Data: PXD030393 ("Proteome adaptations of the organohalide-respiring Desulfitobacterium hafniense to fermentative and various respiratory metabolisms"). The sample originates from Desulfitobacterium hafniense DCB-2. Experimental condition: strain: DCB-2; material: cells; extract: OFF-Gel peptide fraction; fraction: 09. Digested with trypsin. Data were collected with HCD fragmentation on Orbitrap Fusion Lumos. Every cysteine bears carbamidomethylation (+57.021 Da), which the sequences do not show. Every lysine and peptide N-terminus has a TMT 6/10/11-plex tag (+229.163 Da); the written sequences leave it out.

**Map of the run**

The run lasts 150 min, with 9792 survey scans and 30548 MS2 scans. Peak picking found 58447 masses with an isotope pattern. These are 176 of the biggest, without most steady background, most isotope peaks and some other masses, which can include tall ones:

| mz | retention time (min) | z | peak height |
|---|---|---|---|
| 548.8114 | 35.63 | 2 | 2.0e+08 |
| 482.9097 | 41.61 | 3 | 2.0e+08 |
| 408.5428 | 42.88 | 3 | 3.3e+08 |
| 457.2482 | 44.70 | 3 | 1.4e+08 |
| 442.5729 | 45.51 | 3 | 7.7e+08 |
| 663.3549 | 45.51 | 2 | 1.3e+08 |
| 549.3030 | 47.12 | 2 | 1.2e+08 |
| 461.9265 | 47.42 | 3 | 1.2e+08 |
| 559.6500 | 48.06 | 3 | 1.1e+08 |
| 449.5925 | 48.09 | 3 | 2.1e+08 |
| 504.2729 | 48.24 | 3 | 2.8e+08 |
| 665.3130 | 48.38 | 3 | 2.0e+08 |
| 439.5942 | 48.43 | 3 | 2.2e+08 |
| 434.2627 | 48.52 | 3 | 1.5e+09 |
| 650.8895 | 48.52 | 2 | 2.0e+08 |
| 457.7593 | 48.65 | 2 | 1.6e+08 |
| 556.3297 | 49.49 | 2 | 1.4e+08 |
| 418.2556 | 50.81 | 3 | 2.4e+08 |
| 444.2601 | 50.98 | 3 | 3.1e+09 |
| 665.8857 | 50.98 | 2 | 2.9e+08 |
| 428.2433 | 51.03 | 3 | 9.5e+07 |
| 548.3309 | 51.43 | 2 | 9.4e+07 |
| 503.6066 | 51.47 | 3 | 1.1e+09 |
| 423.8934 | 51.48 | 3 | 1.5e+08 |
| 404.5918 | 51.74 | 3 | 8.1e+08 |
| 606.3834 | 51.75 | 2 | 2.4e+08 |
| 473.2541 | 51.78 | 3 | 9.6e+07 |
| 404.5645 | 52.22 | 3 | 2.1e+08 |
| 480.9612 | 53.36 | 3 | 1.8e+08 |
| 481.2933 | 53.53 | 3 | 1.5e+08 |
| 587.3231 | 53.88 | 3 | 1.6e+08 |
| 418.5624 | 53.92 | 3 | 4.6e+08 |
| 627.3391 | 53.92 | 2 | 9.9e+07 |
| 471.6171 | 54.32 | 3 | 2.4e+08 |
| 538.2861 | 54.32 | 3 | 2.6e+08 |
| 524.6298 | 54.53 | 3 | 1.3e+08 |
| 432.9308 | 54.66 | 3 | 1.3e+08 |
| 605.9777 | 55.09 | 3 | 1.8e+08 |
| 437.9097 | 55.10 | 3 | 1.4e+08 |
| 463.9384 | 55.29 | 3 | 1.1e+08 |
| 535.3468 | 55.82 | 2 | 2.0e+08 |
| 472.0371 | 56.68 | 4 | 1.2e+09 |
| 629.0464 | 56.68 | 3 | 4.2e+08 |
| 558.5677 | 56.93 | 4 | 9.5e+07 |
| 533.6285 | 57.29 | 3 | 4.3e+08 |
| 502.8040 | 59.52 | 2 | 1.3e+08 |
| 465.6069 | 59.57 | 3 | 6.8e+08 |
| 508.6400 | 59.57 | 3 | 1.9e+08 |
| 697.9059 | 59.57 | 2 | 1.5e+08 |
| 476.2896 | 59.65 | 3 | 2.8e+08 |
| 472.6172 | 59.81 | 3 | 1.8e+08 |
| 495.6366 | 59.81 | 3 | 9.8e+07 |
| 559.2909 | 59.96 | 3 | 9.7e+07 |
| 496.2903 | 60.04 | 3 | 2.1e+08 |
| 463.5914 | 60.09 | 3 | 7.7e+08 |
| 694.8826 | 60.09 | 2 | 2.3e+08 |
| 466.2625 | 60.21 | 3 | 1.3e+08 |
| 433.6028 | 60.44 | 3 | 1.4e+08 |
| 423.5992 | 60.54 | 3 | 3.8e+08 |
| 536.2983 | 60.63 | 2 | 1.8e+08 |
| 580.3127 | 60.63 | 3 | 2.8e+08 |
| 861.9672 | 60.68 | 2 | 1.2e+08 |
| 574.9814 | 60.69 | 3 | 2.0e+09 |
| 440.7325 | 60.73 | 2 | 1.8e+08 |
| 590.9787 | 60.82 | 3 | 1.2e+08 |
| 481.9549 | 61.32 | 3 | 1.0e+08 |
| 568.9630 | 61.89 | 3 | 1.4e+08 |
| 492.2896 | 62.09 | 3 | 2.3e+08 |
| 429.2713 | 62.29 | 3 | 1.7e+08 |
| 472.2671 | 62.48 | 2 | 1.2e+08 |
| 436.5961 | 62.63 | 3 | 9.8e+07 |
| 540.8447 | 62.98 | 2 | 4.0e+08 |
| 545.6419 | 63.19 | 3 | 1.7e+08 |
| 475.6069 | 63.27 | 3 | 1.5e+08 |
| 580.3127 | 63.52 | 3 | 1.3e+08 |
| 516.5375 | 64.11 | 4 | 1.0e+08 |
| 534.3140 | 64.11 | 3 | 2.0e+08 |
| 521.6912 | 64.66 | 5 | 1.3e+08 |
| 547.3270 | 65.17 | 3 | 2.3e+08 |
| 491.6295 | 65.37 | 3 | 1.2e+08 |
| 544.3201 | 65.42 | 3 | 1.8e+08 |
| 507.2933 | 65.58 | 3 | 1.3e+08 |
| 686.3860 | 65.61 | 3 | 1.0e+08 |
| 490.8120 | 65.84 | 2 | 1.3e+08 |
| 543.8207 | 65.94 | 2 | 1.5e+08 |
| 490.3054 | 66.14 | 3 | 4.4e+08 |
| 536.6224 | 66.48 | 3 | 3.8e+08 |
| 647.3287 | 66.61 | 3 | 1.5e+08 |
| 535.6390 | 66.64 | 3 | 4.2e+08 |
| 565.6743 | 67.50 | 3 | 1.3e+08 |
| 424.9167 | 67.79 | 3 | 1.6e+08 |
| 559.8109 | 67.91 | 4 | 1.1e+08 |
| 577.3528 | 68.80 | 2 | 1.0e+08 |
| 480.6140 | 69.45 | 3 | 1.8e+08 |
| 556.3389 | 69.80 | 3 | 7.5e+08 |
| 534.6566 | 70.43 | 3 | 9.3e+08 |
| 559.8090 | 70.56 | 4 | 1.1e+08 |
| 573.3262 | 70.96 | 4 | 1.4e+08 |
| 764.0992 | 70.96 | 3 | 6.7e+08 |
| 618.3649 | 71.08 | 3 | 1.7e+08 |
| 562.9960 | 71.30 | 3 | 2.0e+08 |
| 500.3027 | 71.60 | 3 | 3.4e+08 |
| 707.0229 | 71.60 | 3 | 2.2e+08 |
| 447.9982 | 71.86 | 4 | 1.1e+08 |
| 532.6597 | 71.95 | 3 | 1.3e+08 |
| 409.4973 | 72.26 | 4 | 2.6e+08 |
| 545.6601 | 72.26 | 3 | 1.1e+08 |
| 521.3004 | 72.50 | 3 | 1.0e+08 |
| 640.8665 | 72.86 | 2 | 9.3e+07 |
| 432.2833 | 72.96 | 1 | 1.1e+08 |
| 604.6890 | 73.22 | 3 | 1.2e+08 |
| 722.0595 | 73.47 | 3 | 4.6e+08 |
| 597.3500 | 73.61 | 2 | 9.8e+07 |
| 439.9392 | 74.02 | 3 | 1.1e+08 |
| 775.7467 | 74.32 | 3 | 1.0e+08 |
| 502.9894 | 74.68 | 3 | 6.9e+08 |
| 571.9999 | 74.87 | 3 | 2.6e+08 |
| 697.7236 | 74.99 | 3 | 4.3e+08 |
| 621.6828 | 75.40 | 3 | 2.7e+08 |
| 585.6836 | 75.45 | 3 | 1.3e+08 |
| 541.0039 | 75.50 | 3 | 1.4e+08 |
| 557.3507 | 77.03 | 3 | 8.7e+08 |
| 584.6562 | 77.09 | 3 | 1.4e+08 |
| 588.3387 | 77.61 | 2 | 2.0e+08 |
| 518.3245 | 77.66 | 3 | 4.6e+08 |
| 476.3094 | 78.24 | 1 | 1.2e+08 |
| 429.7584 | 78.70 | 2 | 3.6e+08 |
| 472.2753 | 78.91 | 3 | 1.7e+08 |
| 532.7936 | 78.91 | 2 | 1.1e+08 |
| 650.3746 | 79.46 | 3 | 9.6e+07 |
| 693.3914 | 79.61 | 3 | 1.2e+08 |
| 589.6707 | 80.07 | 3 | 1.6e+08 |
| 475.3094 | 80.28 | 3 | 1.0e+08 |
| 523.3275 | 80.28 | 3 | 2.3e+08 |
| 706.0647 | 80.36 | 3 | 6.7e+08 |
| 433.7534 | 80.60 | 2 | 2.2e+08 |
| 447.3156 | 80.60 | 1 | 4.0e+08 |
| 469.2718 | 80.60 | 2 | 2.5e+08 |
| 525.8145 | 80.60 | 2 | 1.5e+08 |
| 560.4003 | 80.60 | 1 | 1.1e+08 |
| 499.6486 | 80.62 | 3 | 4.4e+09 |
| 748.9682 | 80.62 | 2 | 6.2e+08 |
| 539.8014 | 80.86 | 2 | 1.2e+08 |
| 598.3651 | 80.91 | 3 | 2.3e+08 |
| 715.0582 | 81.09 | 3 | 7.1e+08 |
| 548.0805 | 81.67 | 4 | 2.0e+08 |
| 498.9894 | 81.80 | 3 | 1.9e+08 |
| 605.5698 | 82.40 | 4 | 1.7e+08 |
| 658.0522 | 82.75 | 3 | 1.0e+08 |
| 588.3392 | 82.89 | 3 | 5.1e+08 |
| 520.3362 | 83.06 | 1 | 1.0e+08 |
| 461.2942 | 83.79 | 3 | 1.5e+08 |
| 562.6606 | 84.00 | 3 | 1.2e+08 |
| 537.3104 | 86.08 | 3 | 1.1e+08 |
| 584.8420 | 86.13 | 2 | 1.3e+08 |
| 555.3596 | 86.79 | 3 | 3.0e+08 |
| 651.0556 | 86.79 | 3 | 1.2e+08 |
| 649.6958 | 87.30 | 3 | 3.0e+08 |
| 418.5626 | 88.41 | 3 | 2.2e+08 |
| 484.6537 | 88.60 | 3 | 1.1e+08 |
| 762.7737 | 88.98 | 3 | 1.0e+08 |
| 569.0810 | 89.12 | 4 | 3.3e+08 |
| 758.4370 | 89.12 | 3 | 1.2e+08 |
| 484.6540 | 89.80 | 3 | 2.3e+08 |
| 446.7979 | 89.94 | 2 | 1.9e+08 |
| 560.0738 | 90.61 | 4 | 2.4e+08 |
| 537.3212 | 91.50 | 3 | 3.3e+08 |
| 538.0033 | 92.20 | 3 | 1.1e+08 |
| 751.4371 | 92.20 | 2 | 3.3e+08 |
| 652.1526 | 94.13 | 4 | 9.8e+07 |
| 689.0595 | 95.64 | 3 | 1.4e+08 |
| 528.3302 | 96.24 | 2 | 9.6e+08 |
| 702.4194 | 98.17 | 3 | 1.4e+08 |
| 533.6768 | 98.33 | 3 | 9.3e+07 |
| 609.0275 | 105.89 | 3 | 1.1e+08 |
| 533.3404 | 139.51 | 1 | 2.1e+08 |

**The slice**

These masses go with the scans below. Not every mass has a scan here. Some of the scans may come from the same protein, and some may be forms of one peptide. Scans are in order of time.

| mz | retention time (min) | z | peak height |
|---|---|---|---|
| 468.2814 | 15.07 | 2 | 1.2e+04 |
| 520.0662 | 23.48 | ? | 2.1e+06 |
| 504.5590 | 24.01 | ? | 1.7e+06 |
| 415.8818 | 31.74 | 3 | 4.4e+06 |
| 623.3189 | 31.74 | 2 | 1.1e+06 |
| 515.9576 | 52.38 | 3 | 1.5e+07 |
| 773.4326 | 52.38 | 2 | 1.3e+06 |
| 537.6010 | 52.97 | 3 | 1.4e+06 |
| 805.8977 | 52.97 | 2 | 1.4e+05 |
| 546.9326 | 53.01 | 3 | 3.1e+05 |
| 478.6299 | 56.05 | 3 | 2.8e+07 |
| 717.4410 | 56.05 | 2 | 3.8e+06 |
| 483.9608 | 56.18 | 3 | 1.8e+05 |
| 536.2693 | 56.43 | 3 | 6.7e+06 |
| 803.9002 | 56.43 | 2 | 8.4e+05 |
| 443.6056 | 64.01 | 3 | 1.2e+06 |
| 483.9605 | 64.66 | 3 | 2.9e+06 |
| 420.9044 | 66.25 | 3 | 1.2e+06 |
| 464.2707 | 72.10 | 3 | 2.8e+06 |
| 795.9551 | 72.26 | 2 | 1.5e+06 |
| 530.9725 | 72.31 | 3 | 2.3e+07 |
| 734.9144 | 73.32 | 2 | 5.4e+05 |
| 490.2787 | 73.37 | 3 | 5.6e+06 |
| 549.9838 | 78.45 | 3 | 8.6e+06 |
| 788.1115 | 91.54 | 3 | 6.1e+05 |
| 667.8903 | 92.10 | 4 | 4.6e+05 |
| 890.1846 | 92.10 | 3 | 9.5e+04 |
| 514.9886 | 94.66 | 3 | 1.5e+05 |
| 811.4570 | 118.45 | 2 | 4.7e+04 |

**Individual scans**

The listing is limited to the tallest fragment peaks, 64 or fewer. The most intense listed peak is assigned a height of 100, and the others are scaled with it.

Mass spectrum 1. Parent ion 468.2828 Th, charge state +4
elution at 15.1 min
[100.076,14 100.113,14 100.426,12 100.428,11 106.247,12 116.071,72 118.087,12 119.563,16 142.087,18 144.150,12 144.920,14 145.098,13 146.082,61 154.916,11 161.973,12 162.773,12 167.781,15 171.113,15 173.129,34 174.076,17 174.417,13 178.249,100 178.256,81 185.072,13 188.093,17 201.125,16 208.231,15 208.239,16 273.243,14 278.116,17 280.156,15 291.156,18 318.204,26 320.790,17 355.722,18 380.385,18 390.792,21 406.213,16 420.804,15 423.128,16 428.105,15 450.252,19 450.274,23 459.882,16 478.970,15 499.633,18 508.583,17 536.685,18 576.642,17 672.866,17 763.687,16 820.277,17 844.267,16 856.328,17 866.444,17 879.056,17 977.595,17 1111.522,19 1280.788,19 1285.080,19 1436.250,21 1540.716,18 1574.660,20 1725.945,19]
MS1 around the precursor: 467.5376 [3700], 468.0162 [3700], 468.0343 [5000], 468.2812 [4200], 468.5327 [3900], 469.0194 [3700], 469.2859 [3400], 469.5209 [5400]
Matched peaks: no ion series assigned
Interpretation: no reliable match

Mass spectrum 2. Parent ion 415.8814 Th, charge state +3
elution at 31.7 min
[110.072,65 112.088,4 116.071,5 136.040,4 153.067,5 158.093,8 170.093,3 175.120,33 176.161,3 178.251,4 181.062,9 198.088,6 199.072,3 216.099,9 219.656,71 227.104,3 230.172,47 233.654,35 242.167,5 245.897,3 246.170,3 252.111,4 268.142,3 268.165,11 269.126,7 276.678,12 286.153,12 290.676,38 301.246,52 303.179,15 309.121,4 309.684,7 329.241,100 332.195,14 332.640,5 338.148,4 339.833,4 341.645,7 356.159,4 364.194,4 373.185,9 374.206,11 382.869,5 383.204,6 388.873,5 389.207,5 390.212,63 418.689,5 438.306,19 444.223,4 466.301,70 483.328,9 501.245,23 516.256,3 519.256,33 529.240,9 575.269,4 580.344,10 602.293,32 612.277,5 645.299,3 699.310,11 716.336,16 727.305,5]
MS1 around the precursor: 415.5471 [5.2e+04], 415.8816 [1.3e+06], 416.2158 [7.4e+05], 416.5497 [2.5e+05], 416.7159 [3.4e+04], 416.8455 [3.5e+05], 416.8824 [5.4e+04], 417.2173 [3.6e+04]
Matched peaks:
175.12  y1
303.18  y2
390.21  y3
519.26  y4
329.24  b1
466.30  b2
233.65  b2(2+)
580.34  b3
290.68  b3(2+)
364.19  b4(2+)
158.09  y1-NH3
286.15  y2-NH3
373.19  y3-NH3
501.25  y4-H2O
602.29  y5-CH4SO
716.34  y6-CH4SO
301.25  a1
438.31  a2
198.09  internal-SQ-H2O
216.10  internal-SQ
252.11  internal-HN
110.07  imm H
112.09  imm R-NH3
230.17  tag ion
Interpretation: VHNM(ox)ESQR (99%)

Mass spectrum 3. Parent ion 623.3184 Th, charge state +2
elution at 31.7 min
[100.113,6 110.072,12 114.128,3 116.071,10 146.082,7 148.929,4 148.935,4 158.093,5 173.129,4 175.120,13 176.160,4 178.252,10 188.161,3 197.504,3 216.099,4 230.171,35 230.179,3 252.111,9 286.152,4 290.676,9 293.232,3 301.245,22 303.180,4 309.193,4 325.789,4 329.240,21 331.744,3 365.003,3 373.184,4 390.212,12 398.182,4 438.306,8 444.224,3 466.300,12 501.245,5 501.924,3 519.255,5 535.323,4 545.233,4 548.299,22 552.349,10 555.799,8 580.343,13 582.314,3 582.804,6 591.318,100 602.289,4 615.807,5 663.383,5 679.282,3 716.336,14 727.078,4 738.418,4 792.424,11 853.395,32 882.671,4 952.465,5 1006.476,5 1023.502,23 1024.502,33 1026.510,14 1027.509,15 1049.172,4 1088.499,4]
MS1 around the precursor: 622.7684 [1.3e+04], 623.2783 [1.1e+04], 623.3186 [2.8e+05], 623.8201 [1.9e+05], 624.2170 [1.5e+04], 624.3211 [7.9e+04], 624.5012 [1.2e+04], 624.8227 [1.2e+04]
Same neutral mass as scan 2, at another charge and at about the same time. The peaks in common include that scan's b1, b2, b3, y1, y2, y3 and y4.
Matched peaks:
175.12  y1
303.18  y2
390.21  y3
519.26  y4
329.24  b1
466.30  b2
580.34  b3
158.09  y1-NH3
286.15  y2-NH3
373.18  y3-NH3
501.25  y4-H2O
602.29  y5-CH4SO
716.34  y6-CH4SO
853.40  y7-CH4SO
663.38  b4-CH4SO
792.42  b5-CH4SO
301.25  a1
438.31  a2
552.35  a3
591.32  parent-CH4SO(2+)
110.07  imm H
230.17  tag ion
Interpretation: VHNM(ox)ESQR (99%)

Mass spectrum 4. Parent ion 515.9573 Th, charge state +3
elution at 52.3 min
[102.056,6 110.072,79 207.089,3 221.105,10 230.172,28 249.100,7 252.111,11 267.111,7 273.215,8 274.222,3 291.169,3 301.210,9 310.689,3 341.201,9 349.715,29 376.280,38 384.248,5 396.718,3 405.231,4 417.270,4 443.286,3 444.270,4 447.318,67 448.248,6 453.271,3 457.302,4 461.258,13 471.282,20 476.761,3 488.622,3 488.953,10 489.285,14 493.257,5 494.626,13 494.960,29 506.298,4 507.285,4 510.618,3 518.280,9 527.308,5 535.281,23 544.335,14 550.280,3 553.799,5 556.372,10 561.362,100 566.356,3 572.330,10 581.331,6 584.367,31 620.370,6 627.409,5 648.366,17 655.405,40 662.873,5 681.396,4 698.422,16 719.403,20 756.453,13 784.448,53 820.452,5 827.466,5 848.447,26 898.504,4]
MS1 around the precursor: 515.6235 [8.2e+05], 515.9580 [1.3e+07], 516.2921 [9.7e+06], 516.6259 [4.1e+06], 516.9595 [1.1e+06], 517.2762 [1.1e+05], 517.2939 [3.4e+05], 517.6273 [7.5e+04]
Matched peaks:
376.28  y1
447.32  y2
561.36  y3
698.42  y4
349.72  y4(2+)
827.47  y5
898.50  y6
506.30  y7(2+)
301.21  b1
448.25  b2
535.28  b3
648.37  b4
719.40  b5
848.45  b6
493.26  b7(2+)
550.28  b8(2+)
544.34  y3-NH3
681.40  y4-NH3
341.20  y4-NH3(2+)
405.23  y5-H2O(2+)
384.25  b2-CH4SO
471.28  b3-CH4SO
584.37  b4-CH4SO
655.41  b5-CH4SO
784.45  b6-CH4SO
273.22  a1
507.29  a3
620.37  a4
820.45  a6
494.63  parent-CH4SO(3+)
249.10  internal-EH-H2O
252.11  internal-HN
267.11  internal-EH
102.06  imm E
110.07  imm H
230.17  tag ion
Interpretation: AM(ox)SLAEHNAK (99%)

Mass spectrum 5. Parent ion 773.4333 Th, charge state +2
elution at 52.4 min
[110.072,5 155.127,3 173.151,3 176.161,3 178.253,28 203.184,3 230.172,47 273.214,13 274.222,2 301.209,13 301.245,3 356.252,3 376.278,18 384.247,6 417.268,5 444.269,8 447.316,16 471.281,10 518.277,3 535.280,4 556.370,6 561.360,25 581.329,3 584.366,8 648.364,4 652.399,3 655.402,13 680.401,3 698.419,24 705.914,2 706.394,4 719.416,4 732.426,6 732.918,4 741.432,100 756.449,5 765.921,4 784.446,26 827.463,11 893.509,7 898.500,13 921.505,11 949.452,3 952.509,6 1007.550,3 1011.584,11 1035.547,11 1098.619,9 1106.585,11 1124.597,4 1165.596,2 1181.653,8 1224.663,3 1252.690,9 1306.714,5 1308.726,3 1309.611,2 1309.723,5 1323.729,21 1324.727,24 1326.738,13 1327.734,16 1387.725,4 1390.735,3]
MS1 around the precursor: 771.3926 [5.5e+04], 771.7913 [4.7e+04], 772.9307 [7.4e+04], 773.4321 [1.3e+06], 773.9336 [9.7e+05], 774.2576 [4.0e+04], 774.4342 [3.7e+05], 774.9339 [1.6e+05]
The same neutral mass as scan 4, in a different charge state and at about the same time. The peaks in common include scan 4's b3, b4, y1, y2, y3, y4, y5 and y6.
Matched peaks:
376.28  y1
447.32  y2
561.36  y3
698.42  y4
827.46  y5
898.50  y6
1011.58  y7
1098.62  y8
301.21  b1
535.28  b3
648.36  b4
1181.65  y9-CH4SO
384.25  b2-CH4SO
471.28  b3-CH4SO
584.37  b4-CH4SO
655.40  b5-CH4SO
784.45  b6-CH4SO
921.51  b7-CH4SO
1035.55  b8-CH4SO
1106.59  b9-CH4SO
273.21  a1
741.43  parent-CH4SO(2+)
110.07  imm H
230.17  tag ion
Interpretation: AM(ox)SLAEHNAK (99%)

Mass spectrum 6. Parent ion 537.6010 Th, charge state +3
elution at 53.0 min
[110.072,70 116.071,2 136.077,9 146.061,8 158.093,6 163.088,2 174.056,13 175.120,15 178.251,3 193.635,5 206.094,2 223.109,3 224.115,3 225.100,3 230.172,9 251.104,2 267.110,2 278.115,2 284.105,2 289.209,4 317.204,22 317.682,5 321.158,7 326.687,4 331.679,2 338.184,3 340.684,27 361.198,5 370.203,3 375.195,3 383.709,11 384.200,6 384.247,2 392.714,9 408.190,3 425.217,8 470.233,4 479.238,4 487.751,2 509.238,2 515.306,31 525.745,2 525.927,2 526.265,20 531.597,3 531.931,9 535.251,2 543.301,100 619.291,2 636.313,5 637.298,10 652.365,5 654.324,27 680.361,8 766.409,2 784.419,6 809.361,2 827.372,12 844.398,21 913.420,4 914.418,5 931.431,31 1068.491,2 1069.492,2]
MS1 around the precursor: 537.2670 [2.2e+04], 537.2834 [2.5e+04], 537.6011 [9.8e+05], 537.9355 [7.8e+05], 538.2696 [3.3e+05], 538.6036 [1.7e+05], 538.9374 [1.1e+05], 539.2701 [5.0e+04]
Matched peaks:
175.12  y1
338.18  y2
425.22  y3
526.27  y4
654.32  y5
844.40  y6
931.43  y7
1068.49  y8
317.20  b1
543.30  b3
680.36  b4
340.68  b4(2+)
384.20  b5(2+)
479.24  b6(2+)
158.09  y1-NH3
321.16  y2-NH3
408.19  y3-NH3
509.24  y4-NH3
636.31  y5-H2O
827.37  y6-NH3
913.42  y7-H2O
525.75  y8-H2O(2+)
331.68  b4-H2O(2+)
375.20  b5-H2O(2+)
470.23  b6-H2O(2+)
289.21  a1
515.31  a3
652.37  a4
531.60  parent-H2O(3+)
223.11  internal-SY-CO
225.10  internal-HS
251.10  internal-SY
267.11  internal-EH
278.12  internal-SW(kyn)
110.07  imm H
136.08  imm Y
230.17  tag ion
914.42  y7-H2O+i
1069.49  y8+i
Interpretation: SPEHSW(kyn)QTSYR (90%)

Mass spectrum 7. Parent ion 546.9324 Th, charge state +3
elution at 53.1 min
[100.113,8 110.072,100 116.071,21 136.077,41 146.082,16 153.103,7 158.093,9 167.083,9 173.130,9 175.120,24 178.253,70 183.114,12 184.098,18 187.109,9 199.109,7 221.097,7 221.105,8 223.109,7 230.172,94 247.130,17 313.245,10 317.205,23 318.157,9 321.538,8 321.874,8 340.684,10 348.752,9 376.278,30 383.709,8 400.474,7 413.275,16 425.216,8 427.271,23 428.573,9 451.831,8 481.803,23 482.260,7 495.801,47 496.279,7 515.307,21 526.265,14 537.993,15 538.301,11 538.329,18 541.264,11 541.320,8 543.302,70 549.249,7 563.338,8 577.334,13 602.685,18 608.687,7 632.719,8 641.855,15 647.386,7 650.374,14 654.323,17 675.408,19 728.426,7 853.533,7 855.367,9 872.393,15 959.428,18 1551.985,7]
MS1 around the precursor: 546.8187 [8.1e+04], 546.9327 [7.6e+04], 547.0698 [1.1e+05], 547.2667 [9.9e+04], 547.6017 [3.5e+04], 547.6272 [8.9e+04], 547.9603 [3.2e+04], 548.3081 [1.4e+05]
Relative to scan 6, this peptide measures about 27.99 Da heavier. Shared peaks include scan 6's b1, b3, b4(2+), y1, y3, y4 and y5. Shifted by that mass: scan 6's y6 to 872.39, y7 to 959.43.
Matched peaks:
175.12  y1
425.22  y3
526.27  y4
654.32  y5
872.39  y6
959.43  y7
317.21  b1
543.30  b3
340.68  b4(2+)
158.09  y1-NH3
855.37  y6-NH3
515.31  a3
110.07  imm H
136.08  imm Y
230.17  tag ion
Interpretation: SPEHSW(diox)QTSYR (90%)

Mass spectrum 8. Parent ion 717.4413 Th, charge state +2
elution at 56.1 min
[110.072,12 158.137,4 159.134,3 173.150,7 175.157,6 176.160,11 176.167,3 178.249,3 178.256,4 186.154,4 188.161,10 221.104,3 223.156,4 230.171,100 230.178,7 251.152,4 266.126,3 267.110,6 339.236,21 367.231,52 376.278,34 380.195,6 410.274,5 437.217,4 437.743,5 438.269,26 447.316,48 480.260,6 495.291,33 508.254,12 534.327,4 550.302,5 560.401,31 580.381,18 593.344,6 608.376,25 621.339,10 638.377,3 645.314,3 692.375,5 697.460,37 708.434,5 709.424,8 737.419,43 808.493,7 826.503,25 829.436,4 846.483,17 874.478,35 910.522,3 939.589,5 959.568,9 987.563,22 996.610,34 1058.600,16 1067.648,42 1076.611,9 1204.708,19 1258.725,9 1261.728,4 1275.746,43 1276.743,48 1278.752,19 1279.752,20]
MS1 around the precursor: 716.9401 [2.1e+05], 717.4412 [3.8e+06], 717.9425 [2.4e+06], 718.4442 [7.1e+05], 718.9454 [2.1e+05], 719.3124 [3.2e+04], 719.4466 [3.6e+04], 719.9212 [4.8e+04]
Matched peaks:
376.28  y1
447.32  y2
560.40  y3
697.46  y4
826.50  y5
939.59  y6
996.61  y7
1067.65  y8
534.33  y8(2+)
367.23  b1
438.27  b2
495.29  b3
608.38  b4
737.42  b5
874.48  b6
437.74  b6(2+)
987.56  b7
1058.60  b8
808.49  y5-H2O
339.24  a1
410.27  a2
580.38  a4
709.42  a5
846.48  a6
959.57  a7
708.43  parent-H2O(2+)
223.16  internal-HL-CO
251.15  internal-HL
267.11  internal-EH
380.20  internal-IEH
437.22  internal-GIEH
110.07  imm H
230.17  tag ion
Interpretation: HAGIEHLAK (99%)

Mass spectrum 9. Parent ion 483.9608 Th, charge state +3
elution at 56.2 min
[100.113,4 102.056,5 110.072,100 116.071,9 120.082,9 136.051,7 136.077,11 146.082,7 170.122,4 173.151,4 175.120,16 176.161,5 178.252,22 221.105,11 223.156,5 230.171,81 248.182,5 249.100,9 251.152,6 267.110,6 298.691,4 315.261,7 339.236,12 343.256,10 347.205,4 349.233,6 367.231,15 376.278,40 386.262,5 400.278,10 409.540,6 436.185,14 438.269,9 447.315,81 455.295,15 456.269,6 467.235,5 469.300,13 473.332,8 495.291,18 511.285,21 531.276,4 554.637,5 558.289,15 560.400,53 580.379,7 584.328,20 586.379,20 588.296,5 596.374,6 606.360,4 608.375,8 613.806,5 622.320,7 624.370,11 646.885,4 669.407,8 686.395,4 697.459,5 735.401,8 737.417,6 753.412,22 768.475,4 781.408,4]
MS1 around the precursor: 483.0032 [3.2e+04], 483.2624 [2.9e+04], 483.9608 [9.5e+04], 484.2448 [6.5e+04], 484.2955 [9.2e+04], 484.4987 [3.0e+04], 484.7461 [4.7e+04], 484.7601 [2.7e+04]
Matched peaks: no ion series assigned
Interpretation: not identified

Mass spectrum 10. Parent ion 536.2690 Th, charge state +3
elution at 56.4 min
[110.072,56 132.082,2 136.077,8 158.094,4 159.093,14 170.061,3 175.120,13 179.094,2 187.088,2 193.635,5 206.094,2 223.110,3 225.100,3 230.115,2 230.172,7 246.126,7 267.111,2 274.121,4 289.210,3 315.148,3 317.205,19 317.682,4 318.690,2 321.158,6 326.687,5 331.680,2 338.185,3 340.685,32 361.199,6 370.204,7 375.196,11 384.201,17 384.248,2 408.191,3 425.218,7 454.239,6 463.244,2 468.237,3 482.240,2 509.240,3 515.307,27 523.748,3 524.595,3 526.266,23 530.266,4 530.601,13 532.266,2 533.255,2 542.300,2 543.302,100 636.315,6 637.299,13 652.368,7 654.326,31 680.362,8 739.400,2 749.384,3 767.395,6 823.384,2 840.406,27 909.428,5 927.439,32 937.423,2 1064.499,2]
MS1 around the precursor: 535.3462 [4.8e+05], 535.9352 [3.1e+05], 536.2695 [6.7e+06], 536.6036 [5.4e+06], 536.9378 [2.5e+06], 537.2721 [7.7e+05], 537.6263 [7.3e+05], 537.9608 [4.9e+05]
Against scan 6, this peptide measures about 4.00 Da lighter. Shared peaks include scan 6's b4, b4(2+), b5(2+), y1, y2, y3, y4 and y5. Shifted by that mass: that scan's y6 to 840.41, y7 to 927.44, y8 to 1064.50.
Matched peaks:
175.12  y1
338.19  y2
425.22  y3
526.27  y4
654.33  y5
840.41  y6
927.44  y7
1064.50  y8
317.21  b1
543.30  b3
680.36  b4
340.69  b4(2+)
767.40  b5
384.20  b5(2+)
158.09  y1-NH3
321.16  y2-NH3
408.19  y3-NH3
509.24  y4-NH3
636.32  y5-H2O
637.30  y5-NH3
823.38  y6-NH3
909.43  y7-H2O
523.75  y8-H2O(2+)
331.68  b4-H2O(2+)
749.38  b5-H2O
375.20  b5-H2O(2+)
468.24  b6-H2O(2+)
532.27  b7-H2O(2+)
289.21  a1
515.31  a3
652.37  a4
739.40  a5
530.27  parent-H2O(3+)
225.10  internal-HS
230.12  internal-QT
246.13  internal-SW-CO
267.11  internal-EH
274.12  internal-SW
315.15  internal-WQ
110.07  imm H
136.08  imm Y
159.09  imm W
230.17  tag ion
Interpretation: SPEHSWQTSYR (99%)

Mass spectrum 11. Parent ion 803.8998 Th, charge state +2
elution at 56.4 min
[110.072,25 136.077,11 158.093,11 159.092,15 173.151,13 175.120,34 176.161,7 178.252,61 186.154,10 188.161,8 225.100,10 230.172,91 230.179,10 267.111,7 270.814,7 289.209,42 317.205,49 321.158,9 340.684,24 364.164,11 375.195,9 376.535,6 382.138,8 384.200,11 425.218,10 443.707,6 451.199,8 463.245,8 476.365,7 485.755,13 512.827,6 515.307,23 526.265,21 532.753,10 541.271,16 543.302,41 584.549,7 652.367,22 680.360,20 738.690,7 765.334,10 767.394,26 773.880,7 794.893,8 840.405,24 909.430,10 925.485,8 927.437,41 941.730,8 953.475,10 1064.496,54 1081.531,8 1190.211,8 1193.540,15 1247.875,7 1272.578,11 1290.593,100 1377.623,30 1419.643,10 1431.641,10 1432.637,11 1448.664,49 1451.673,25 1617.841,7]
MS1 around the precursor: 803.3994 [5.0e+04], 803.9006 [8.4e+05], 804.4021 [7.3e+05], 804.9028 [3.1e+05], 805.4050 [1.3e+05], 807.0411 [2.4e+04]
The same neutral mass as scan 10, at another charge and at about the same time. Shared peaks include scan 10's b5, b5(2+), y1, y3, y4, y6, y7 and y8.
Matched peaks:
175.12  y1
425.22  y3
526.27  y4
840.41  y6
927.44  y7
1064.50  y8
532.75  y8(2+)
1193.54  y9
1290.59  y10
317.21  b1
543.30  b3
680.36  b4
767.39  b5
384.20  b5(2+)
953.48  b6
1081.53  b7
541.27  b7(2+)
158.09  y1-NH3
321.16  y2-NH3
909.43  y7-H2O
1272.58  y10-H2O
375.20  b5-H2O(2+)
289.21  a1
515.31  a3
652.37  a4
925.49  a6
794.89  parent-H2O(2+)
225.10  internal-HS
267.11  internal-EH
364.16  internal-PEH
451.20  internal-PEHS
765.33  internal-PEHSWQ
110.07  imm H
136.08  imm Y
159.09  imm W
230.17  tag ion
Interpretation: SPEHSWQTSYR (99%)

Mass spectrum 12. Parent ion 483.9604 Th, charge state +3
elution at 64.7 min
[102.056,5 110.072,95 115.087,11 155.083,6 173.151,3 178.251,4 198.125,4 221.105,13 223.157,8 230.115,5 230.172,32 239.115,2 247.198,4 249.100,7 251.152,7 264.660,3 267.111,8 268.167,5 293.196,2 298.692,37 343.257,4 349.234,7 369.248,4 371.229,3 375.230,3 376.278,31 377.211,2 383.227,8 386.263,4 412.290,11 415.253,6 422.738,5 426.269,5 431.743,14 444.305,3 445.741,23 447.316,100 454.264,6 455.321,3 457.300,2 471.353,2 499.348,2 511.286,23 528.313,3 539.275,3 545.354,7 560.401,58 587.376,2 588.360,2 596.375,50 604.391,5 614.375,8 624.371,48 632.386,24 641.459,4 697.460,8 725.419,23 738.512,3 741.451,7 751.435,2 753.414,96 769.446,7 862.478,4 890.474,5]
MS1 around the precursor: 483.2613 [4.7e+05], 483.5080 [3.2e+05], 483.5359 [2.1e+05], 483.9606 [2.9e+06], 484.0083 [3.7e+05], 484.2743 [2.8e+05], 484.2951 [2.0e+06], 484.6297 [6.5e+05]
Relative to scan 8, this peptide measures about 15.99 Da heavier. The peaks in common include that scan's y1, y2, y3 and y4. Shifted by that mass: scan 8's b1 to 383.23, b2 to 454.26, b3 to 511.29, b4 to 624.37, b5 to 753.41.
Matched peaks:
376.28  y1
447.32  y2
560.40  y3
697.46  y4
349.23  y4(2+)
383.23  b1
454.26  b2
511.29  b3
624.37  b4
753.41  b5
377.21  b5(2+)
890.47  b6
445.74  b6(2+)
426.27  a2
596.38  a4
725.42  a5
862.48  a6
223.16  internal-HL-CO
239.12  internal-EH-CO
249.10  internal-EH-H2O
251.15  internal-HL
267.11  internal-EH
102.06  imm E
110.07  imm H
230.17  tag ion
Interpretation: H(ox)AGIEHLAK (90%)

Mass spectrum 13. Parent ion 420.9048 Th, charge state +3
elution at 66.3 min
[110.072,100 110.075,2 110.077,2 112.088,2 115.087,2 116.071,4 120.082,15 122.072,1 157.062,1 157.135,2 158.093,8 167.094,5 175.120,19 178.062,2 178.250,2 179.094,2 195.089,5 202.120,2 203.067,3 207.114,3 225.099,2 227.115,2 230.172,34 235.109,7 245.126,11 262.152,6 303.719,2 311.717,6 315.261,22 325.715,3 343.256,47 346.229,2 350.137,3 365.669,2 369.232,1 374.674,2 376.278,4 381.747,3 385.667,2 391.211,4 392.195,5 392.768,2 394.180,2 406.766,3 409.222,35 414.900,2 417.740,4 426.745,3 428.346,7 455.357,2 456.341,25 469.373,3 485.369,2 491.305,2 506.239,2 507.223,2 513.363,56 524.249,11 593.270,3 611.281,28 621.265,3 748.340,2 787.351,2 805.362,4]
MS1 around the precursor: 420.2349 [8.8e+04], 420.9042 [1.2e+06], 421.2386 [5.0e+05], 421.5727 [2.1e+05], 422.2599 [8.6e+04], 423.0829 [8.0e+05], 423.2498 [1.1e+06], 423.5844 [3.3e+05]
Matched peaks:
175.12  y1
262.15  y2
409.22  y3
524.25  y4
611.28  y5
748.34  y6
374.67  y6(2+)
805.36  y7
343.26  b1
456.34  b2
513.36  b3
325.72  b4(2+)
369.23  b5(2+)
426.75  b6(2+)
158.09  y1-NH3
245.13  y2-NH3
391.21  y3-H2O
392.20  y3-NH3
506.24  y4-H2O
507.22  y4-NH3
593.27  y5-H2O
365.67  y6-H2O(2+)
787.35  y7-H2O
394.18  y7-H2O(2+)
417.74  b6-H2O(2+)
315.26  a1
428.35  a2
485.37  a3
414.90  parent-H2O(3+)
167.09  internal-GH-CO
195.09  internal-GH
203.07  internal-SD
207.11  internal-FS-CO
225.10  internal-HS
235.11  internal-FS
350.14  internal-SDF
110.07  imm H
112.09  imm R-NH3
120.08  imm F
230.17  tag ion
Interpretation: LIGHSDFSR (99%)

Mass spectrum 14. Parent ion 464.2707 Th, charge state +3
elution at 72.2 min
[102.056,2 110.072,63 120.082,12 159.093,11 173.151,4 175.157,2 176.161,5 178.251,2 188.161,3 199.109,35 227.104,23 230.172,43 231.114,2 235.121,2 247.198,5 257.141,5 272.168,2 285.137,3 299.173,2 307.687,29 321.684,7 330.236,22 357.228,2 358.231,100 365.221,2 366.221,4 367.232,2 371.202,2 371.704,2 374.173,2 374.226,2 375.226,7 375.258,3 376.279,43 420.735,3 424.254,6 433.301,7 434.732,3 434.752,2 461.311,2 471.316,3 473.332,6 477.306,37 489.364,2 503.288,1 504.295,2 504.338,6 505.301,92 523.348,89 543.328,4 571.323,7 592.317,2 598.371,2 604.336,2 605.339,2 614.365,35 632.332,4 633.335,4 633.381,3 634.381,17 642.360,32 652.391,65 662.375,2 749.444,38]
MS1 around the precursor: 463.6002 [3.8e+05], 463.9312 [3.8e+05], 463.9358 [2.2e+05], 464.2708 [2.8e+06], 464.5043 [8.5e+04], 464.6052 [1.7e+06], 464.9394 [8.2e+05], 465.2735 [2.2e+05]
Matched peaks:
376.28  y1
523.35  y2
652.39  y3
749.44  y4
375.23  y4(2+)
358.23  b1
505.30  b2
642.36  b3
321.68  b3(2+)
434.73  b5(2+)
634.38  y3-H2O
366.22  y4-H2O(2+)
434.75  y5-H2O(2+)
330.24  a1
477.31  a2
614.37  a3
199.11  internal-PE-CO
227.10  internal-PE
235.12  internal-HP
257.14  internal-FH-CO
285.14  internal-FH
374.17  internal-PEF
102.06  imm E
110.07  imm H
120.08  imm F
230.17  tag ion
Interpretation: QFHPEFK (99%)

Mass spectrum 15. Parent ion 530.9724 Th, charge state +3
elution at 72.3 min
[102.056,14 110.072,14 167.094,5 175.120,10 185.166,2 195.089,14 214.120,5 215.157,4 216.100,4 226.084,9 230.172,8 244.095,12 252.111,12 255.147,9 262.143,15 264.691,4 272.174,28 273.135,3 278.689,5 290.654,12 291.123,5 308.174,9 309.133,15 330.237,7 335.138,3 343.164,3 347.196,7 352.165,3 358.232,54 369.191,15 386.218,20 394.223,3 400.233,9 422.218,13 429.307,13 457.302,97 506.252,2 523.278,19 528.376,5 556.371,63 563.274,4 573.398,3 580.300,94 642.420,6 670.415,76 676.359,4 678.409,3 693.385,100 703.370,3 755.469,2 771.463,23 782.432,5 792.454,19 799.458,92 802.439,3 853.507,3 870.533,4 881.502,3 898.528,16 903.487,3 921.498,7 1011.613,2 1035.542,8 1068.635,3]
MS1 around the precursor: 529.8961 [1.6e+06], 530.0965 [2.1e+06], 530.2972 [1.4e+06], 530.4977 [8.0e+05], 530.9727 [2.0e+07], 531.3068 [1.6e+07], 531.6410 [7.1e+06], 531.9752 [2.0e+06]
Matched peaks:
175.12  y1
272.17  y2
386.22  y3
523.28  y4
262.14  y4(2+)
580.30  y5
290.65  y5(2+)
693.39  y6
347.20  y6(2+)
792.45  y7
921.50  y8
1035.54  y9
358.23  b1
457.30  b2
556.37  b3
670.42  b4
799.46  b5
898.53  b6
1011.61  b7
1068.64  b8
255.15  y2-NH3
369.19  y3-NH3
506.25  y4-NH3
563.27  y5-NH3
676.36  y6-NH3
903.49  y8-H2O
782.43  b5-NH3
881.50  b6-NH3
330.24  a1
429.31  a2
528.38  a3
642.42  a4
771.46  a5
870.53  a6
167.09  internal-GH-CO
195.09  internal-GH
214.12  internal-VN
216.10  internal-NE-CO
226.08  internal-NE-H2O
244.10  internal-NE
252.11  internal-HN
308.17  internal-LGH
309.13  internal-GHN
343.16  internal-VNE
422.22  internal-LGHN
102.06  imm E
110.07  imm H
230.17  tag ion
Interpretation: QVVNEVLGHNPR (99%)

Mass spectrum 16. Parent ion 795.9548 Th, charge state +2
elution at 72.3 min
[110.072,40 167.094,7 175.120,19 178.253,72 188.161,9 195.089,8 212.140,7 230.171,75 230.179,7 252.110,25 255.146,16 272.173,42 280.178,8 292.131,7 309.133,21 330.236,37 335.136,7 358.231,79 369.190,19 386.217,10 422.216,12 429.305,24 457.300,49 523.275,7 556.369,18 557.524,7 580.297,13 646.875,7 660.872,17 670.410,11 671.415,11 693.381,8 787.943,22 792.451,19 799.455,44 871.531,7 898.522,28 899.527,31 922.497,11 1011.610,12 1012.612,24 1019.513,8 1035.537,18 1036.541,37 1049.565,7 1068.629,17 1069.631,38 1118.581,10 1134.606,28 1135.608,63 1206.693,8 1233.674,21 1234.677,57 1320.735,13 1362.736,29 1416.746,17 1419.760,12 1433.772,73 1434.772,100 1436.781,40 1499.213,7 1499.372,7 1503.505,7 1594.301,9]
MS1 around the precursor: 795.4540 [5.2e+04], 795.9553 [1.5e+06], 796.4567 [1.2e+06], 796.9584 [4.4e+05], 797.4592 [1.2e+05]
The same neutral mass as scan 15, at another charge and at about the same time. Recurring here: scan 15's y1, y2, y3, y4, y5, y6, y7 and y9.
Matched peaks:
175.12  y1
272.17  y2
386.22  y3
523.28  y4
580.30  y5
693.38  y6
792.45  y7
1035.54  y9
1134.61  y10
1233.67  y11
358.23  b1
457.30  b2
556.37  b3
670.41  b4
799.46  b5
898.52  b6
1011.61  b7
1068.63  b8
255.15  y2-NH3
369.19  y3-NH3
330.24  a1
429.31  a2
309.13  internal-GHN
422.22  internal-LGHN
110.07  imm H
230.17  tag ion
899.53  b6+i
Interpretation: QVVNEVLGHNPR (99%)

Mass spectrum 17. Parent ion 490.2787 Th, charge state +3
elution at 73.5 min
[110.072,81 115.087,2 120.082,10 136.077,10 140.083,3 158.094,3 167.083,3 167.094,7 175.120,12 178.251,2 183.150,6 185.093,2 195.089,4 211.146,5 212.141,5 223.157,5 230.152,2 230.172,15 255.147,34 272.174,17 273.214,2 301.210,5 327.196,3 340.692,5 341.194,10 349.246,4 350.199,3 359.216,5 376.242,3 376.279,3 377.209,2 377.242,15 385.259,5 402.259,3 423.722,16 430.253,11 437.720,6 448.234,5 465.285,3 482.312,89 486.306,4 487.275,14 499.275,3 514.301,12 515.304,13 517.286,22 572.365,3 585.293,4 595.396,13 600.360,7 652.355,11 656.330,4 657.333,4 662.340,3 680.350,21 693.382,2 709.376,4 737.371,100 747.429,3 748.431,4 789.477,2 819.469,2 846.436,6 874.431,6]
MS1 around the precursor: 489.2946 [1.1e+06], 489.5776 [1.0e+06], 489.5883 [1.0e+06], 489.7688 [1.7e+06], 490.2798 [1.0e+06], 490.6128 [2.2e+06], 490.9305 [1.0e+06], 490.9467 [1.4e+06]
Matched peaks:
175.12  y1
272.17  y2
385.26  y3
482.31  y4
595.40  y5
789.48  y7
301.21  b1
430.25  b2
517.29  b3
680.35  b4
737.37  b5
874.43  b6
437.72  b6(2+)
158.09  y1-NH3
255.15  y2-NH3
465.29  y4-NH3
499.28  b3-H2O
662.34  b4-H2O
273.21  a1
402.26  a2
652.36  a4
709.38  a5
846.44  a6
167.09  internal-GH-CO
183.15  internal-IP-CO
195.09  internal-GH
211.15  internal-IP
110.07  imm H
136.08  imm Y
230.17  tag ion
Interpretation: AESYGHIPLPR (99%)

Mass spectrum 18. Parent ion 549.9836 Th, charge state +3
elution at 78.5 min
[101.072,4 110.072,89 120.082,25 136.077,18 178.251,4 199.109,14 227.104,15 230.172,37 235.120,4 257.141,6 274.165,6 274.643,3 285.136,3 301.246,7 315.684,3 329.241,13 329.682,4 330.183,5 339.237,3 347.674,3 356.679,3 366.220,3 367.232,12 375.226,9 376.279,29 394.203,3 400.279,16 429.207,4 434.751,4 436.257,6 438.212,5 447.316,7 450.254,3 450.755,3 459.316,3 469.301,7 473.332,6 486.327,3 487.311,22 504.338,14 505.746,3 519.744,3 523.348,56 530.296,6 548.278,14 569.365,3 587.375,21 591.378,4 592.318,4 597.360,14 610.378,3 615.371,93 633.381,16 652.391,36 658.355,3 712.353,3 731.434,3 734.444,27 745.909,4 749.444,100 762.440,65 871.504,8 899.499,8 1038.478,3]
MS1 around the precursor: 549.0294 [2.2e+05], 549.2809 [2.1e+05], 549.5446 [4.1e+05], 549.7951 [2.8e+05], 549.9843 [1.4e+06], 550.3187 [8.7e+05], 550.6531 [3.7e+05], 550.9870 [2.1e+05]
Relative to scan 14, the neutral mass is about 257.14 Da heavier. Shared peaks include scan 14's y1, y2, y3, y4 and y4(2+). Moved by the same mass, divided by the ion's charge: scan 14's b1 to 615.37 (b4 here), b2 to 762.44 (b5 here), b3 to 899.50 (b6 here), b3(2+) to 450.25 (b6(2+) here).
Matched peaks:
376.28  y1
523.35  y2
652.39  y3
749.44  y4
375.23  y4(2+)
329.24  b1
400.28  b2
487.31  b3
615.37  b4
762.44  b5
899.50  b6
450.25  b6(2+)
731.43  y4-H2O
366.22  y4-H2O(2+)
434.75  y5-H2O(2+)
469.30  b3-H2O
597.36  b4-H2O
301.25  a1
459.32  a3
587.38  a4
734.44  a5
871.50  a6
199.11  internal-PE-CO
227.10  internal-PE
235.12  internal-HP
257.14  internal-FH-CO
285.14  internal-FH
101.07  imm Q
110.07  imm H
120.08  imm F
230.17  tag ion
450.76  b6(2+)+i
Interpretation: VASQFHPEFK (99%)

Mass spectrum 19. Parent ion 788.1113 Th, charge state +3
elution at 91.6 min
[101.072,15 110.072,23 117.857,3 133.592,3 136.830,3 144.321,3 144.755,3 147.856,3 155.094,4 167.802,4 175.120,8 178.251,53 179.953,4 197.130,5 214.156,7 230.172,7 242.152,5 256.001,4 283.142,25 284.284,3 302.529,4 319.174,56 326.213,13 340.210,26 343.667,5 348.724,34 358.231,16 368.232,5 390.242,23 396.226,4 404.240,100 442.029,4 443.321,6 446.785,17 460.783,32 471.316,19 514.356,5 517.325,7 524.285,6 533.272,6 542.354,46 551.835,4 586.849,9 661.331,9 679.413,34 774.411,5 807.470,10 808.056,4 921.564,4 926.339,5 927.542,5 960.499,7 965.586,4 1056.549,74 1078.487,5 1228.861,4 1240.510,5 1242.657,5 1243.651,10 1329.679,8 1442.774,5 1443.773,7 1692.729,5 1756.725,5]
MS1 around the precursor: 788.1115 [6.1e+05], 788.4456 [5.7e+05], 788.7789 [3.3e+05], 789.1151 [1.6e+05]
Matched peaks:
175.12  y1
319.17  y3
533.27  y5
661.33  y6
774.41  y7
1056.55  y10
1242.66  y12
1329.68  y13
1442.77  y14
358.23  b1
471.32  b2
542.35  b3
679.41  b4
340.21  b4(2+)
807.47  b5
404.24  b5(2+)
460.78  b6(2+)
517.33  b7(2+)
551.84  b8-H2O(2+)
443.32  a2
514.36  a3
197.13  internal-VP
214.16  internal-QL-CO
242.15  internal-QL
283.14  internal-PGQ
396.23  internal-PGQI
524.29  internal-PGQIQ
101.07  imm Q
110.07  imm H
230.17  tag ion
1443.77  y14+i
Interpretation: QIAHQLLSSVPGQIQVDGSR (99%)

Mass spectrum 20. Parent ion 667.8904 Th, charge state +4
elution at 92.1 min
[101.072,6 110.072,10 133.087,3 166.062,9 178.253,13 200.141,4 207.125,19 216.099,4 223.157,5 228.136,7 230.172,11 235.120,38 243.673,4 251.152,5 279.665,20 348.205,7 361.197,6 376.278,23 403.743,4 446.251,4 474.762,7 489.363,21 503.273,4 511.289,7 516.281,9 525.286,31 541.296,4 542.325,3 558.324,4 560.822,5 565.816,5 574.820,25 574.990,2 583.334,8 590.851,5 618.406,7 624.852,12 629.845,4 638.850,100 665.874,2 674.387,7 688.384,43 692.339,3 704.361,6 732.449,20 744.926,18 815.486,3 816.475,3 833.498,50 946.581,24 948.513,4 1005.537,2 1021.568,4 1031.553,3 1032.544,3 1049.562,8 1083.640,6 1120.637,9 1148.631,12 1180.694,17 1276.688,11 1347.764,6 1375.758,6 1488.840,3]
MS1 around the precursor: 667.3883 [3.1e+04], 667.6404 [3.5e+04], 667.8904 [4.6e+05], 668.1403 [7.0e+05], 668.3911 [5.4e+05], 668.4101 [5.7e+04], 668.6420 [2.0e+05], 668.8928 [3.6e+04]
Matched peaks:
376.28  y1
489.36  y2
618.41  y3
732.45  y4
833.50  y5
946.58  y6
1083.64  y7
542.33  y7(2+)
1180.69  y8
590.85  y8(2+)
558.32  b3
279.67  b3(2+)
361.20  b4(2+)
446.25  b6(2+)
948.51  b7
474.76  b7(2+)
1049.56  b8
525.29  b8(2+)
1148.63  b9
574.82  b9(2+)
1276.69  b10
638.85  b10(2+)
1375.76  b11
688.38  b11(2+)
1488.84  b12
744.93  b12(2+)
574.99  b14(3+)
815.49  y5-H2O
816.48  y5-NH3
541.30  b3-NH3
704.36  b4-NH3
1031.55  b8-H2O
1032.54  b8-NH3
516.28  b8-H2O(2+)
565.82  b9-H2O(2+)
629.85  b10-H2O(2+)
1021.57  a8
1120.64  a9
1347.76  a11
200.14  internal-VQ-CO
207.13  internal-PH-CO
216.10  internal-TN
223.16  internal-HI-CO
228.14  internal-VQ
235.12  internal-PH
251.15  internal-HI
348.21  internal-IPH
692.34  internal-PHITNE
101.07  imm Q
110.07  imm H
230.17  tag ion
Interpretation: RGDYLGGTVQVIPHITNEIK (99%)

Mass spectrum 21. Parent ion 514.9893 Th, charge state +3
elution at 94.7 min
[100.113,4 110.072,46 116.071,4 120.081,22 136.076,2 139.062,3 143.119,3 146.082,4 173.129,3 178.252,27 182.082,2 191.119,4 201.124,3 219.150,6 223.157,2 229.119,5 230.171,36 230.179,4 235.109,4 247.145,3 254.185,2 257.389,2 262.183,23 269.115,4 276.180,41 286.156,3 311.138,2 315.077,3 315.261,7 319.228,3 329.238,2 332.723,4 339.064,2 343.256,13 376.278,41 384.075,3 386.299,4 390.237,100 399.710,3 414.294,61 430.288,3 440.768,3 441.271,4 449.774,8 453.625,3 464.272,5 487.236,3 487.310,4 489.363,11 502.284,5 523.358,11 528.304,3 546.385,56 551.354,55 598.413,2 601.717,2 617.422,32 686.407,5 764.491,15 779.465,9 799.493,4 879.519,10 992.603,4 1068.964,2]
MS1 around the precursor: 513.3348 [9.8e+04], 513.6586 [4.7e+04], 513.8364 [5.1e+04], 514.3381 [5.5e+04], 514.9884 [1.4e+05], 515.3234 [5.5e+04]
Matched peaks:
376.28  y1
489.36  y2
546.39  y3
617.42  y4
764.49  y5
879.52  y6
992.60  y7
343.26  b1
414.29  b2
551.35  b3
276.18  b3(2+)
332.72  b4(2+)
779.47  b5
390.24  b5(2+)
315.26  a1
386.30  a2
523.36  a3
201.12  internal-LD-CO
229.12  internal-LD
110.07  imm H
120.08  imm F
230.17  tag ion
Interpretation: IAHLDFAGLK (99%)

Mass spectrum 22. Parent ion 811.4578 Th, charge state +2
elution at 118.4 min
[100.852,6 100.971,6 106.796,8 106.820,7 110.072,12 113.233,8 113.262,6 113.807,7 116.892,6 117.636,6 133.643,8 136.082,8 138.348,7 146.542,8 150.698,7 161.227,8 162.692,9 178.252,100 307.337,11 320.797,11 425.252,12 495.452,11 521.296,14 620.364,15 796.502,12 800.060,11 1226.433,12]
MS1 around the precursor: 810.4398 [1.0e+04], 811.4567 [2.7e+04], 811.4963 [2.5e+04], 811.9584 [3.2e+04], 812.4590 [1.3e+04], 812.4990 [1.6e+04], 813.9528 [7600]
Matched peaks: no ion series assigned
Interpretation: unknown

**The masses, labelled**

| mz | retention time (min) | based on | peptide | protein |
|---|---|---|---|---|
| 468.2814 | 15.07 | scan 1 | unassigned | - |
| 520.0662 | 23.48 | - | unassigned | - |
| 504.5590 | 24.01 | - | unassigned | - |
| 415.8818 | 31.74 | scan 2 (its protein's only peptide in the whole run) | VHNM(ox)ESQR | SAF domain protein (B8G2E2) (rests on one peptide) |
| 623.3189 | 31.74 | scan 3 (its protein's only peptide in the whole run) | VHNM(ox)ESQR | SAF domain protein (B8G2E2) (rests on one peptide) |
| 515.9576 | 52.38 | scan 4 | AM(ox)SLAEHNAK | Peptidase U62 modulator of DNA gyrase (B8FT81) |
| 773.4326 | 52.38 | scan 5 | AM(ox)SLAEHNAK | Peptidase U62 modulator of DNA gyrase (B8FT81) |
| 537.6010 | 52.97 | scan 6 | SPEHSW(kyn)QTSYR | Peptidase U62 modulator of DNA gyrase (B8FT81) |
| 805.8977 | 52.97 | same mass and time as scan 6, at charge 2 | SPEHSW(kyn)QTSYR | Peptidase U62 modulator of DNA gyrase (B8FT81) |
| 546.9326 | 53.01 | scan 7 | SPEHSW(diox)QTSYR | Peptidase U62 modulator of DNA gyrase (B8FT81) |
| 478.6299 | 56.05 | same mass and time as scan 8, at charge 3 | HAGIEHLAK | pyrG |
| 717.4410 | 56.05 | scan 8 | HAGIEHLAK | pyrG |
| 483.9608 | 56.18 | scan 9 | unassigned | - |
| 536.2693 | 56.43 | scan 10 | SPEHSWQTSYR | Peptidase U62 modulator of DNA gyrase (B8FT81) |
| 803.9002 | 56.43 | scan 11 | SPEHSWQTSYR | Peptidase U62 modulator of DNA gyrase (B8FT81) |
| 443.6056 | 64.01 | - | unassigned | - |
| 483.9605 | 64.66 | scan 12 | H(ox)AGIEHLAK | pyrG |
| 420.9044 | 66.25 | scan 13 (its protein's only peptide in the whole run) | LIGHSDFSR | histidine kinase (B8FZ23) (rests on one peptide) |
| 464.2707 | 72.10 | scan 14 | QFHPEFK | pyrG |
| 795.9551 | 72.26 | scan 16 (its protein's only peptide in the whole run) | QVVNEVLGHNPR | UDP-N-acetylglucosamine 2-epimerase (non-hydrolyzing) (B8FZ65) (rests on one peptide) |
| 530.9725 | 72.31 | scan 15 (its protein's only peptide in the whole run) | QVVNEVLGHNPR | UDP-N-acetylglucosamine 2-epimerase (non-hydrolyzing) (B8FZ65) (rests on one peptide) |
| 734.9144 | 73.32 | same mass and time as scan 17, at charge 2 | AESYGHIPLPR | Peptidase U62 modulator of DNA gyrase (B8FT81) |
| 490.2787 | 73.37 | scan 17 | AESYGHIPLPR | Peptidase U62 modulator of DNA gyrase (B8FT81) |
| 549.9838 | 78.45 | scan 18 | VASQFHPEFK | pyrG |
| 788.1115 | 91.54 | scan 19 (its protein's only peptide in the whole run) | QIAHQLLSSVPGQIQVDGSR | Uncharacterized protein (B8FZZ3) (rests on one peptide) |
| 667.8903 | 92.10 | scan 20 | RGDYLGGTVQVIPHITNEIK | pyrG |
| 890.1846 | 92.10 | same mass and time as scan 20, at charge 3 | RGDYLGGTVQVIPHITNEIK | pyrG |
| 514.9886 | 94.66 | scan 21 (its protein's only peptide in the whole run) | IAHLDFAGLK | Radical SAM domain protein (B8FR24) (rests on one peptide) |
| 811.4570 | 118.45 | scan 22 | unassigned | - |

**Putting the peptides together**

- Scans 4, 5, 6, 7, 10, 11 and 17: 3 peptides of Peptidase U62 modulator of DNA gyrase (Dhaf_4088, B8FT81). These scans cover residues 87-96, 146-156 and 347-357 of its 498 residues.
- Scans 8, 12, 14, 18 and 20: 4 peptides of CTP synthase (pyrG, Q24MK9). These scans cover residues 104-123, 315-323 and 502-511 of its 532 residues.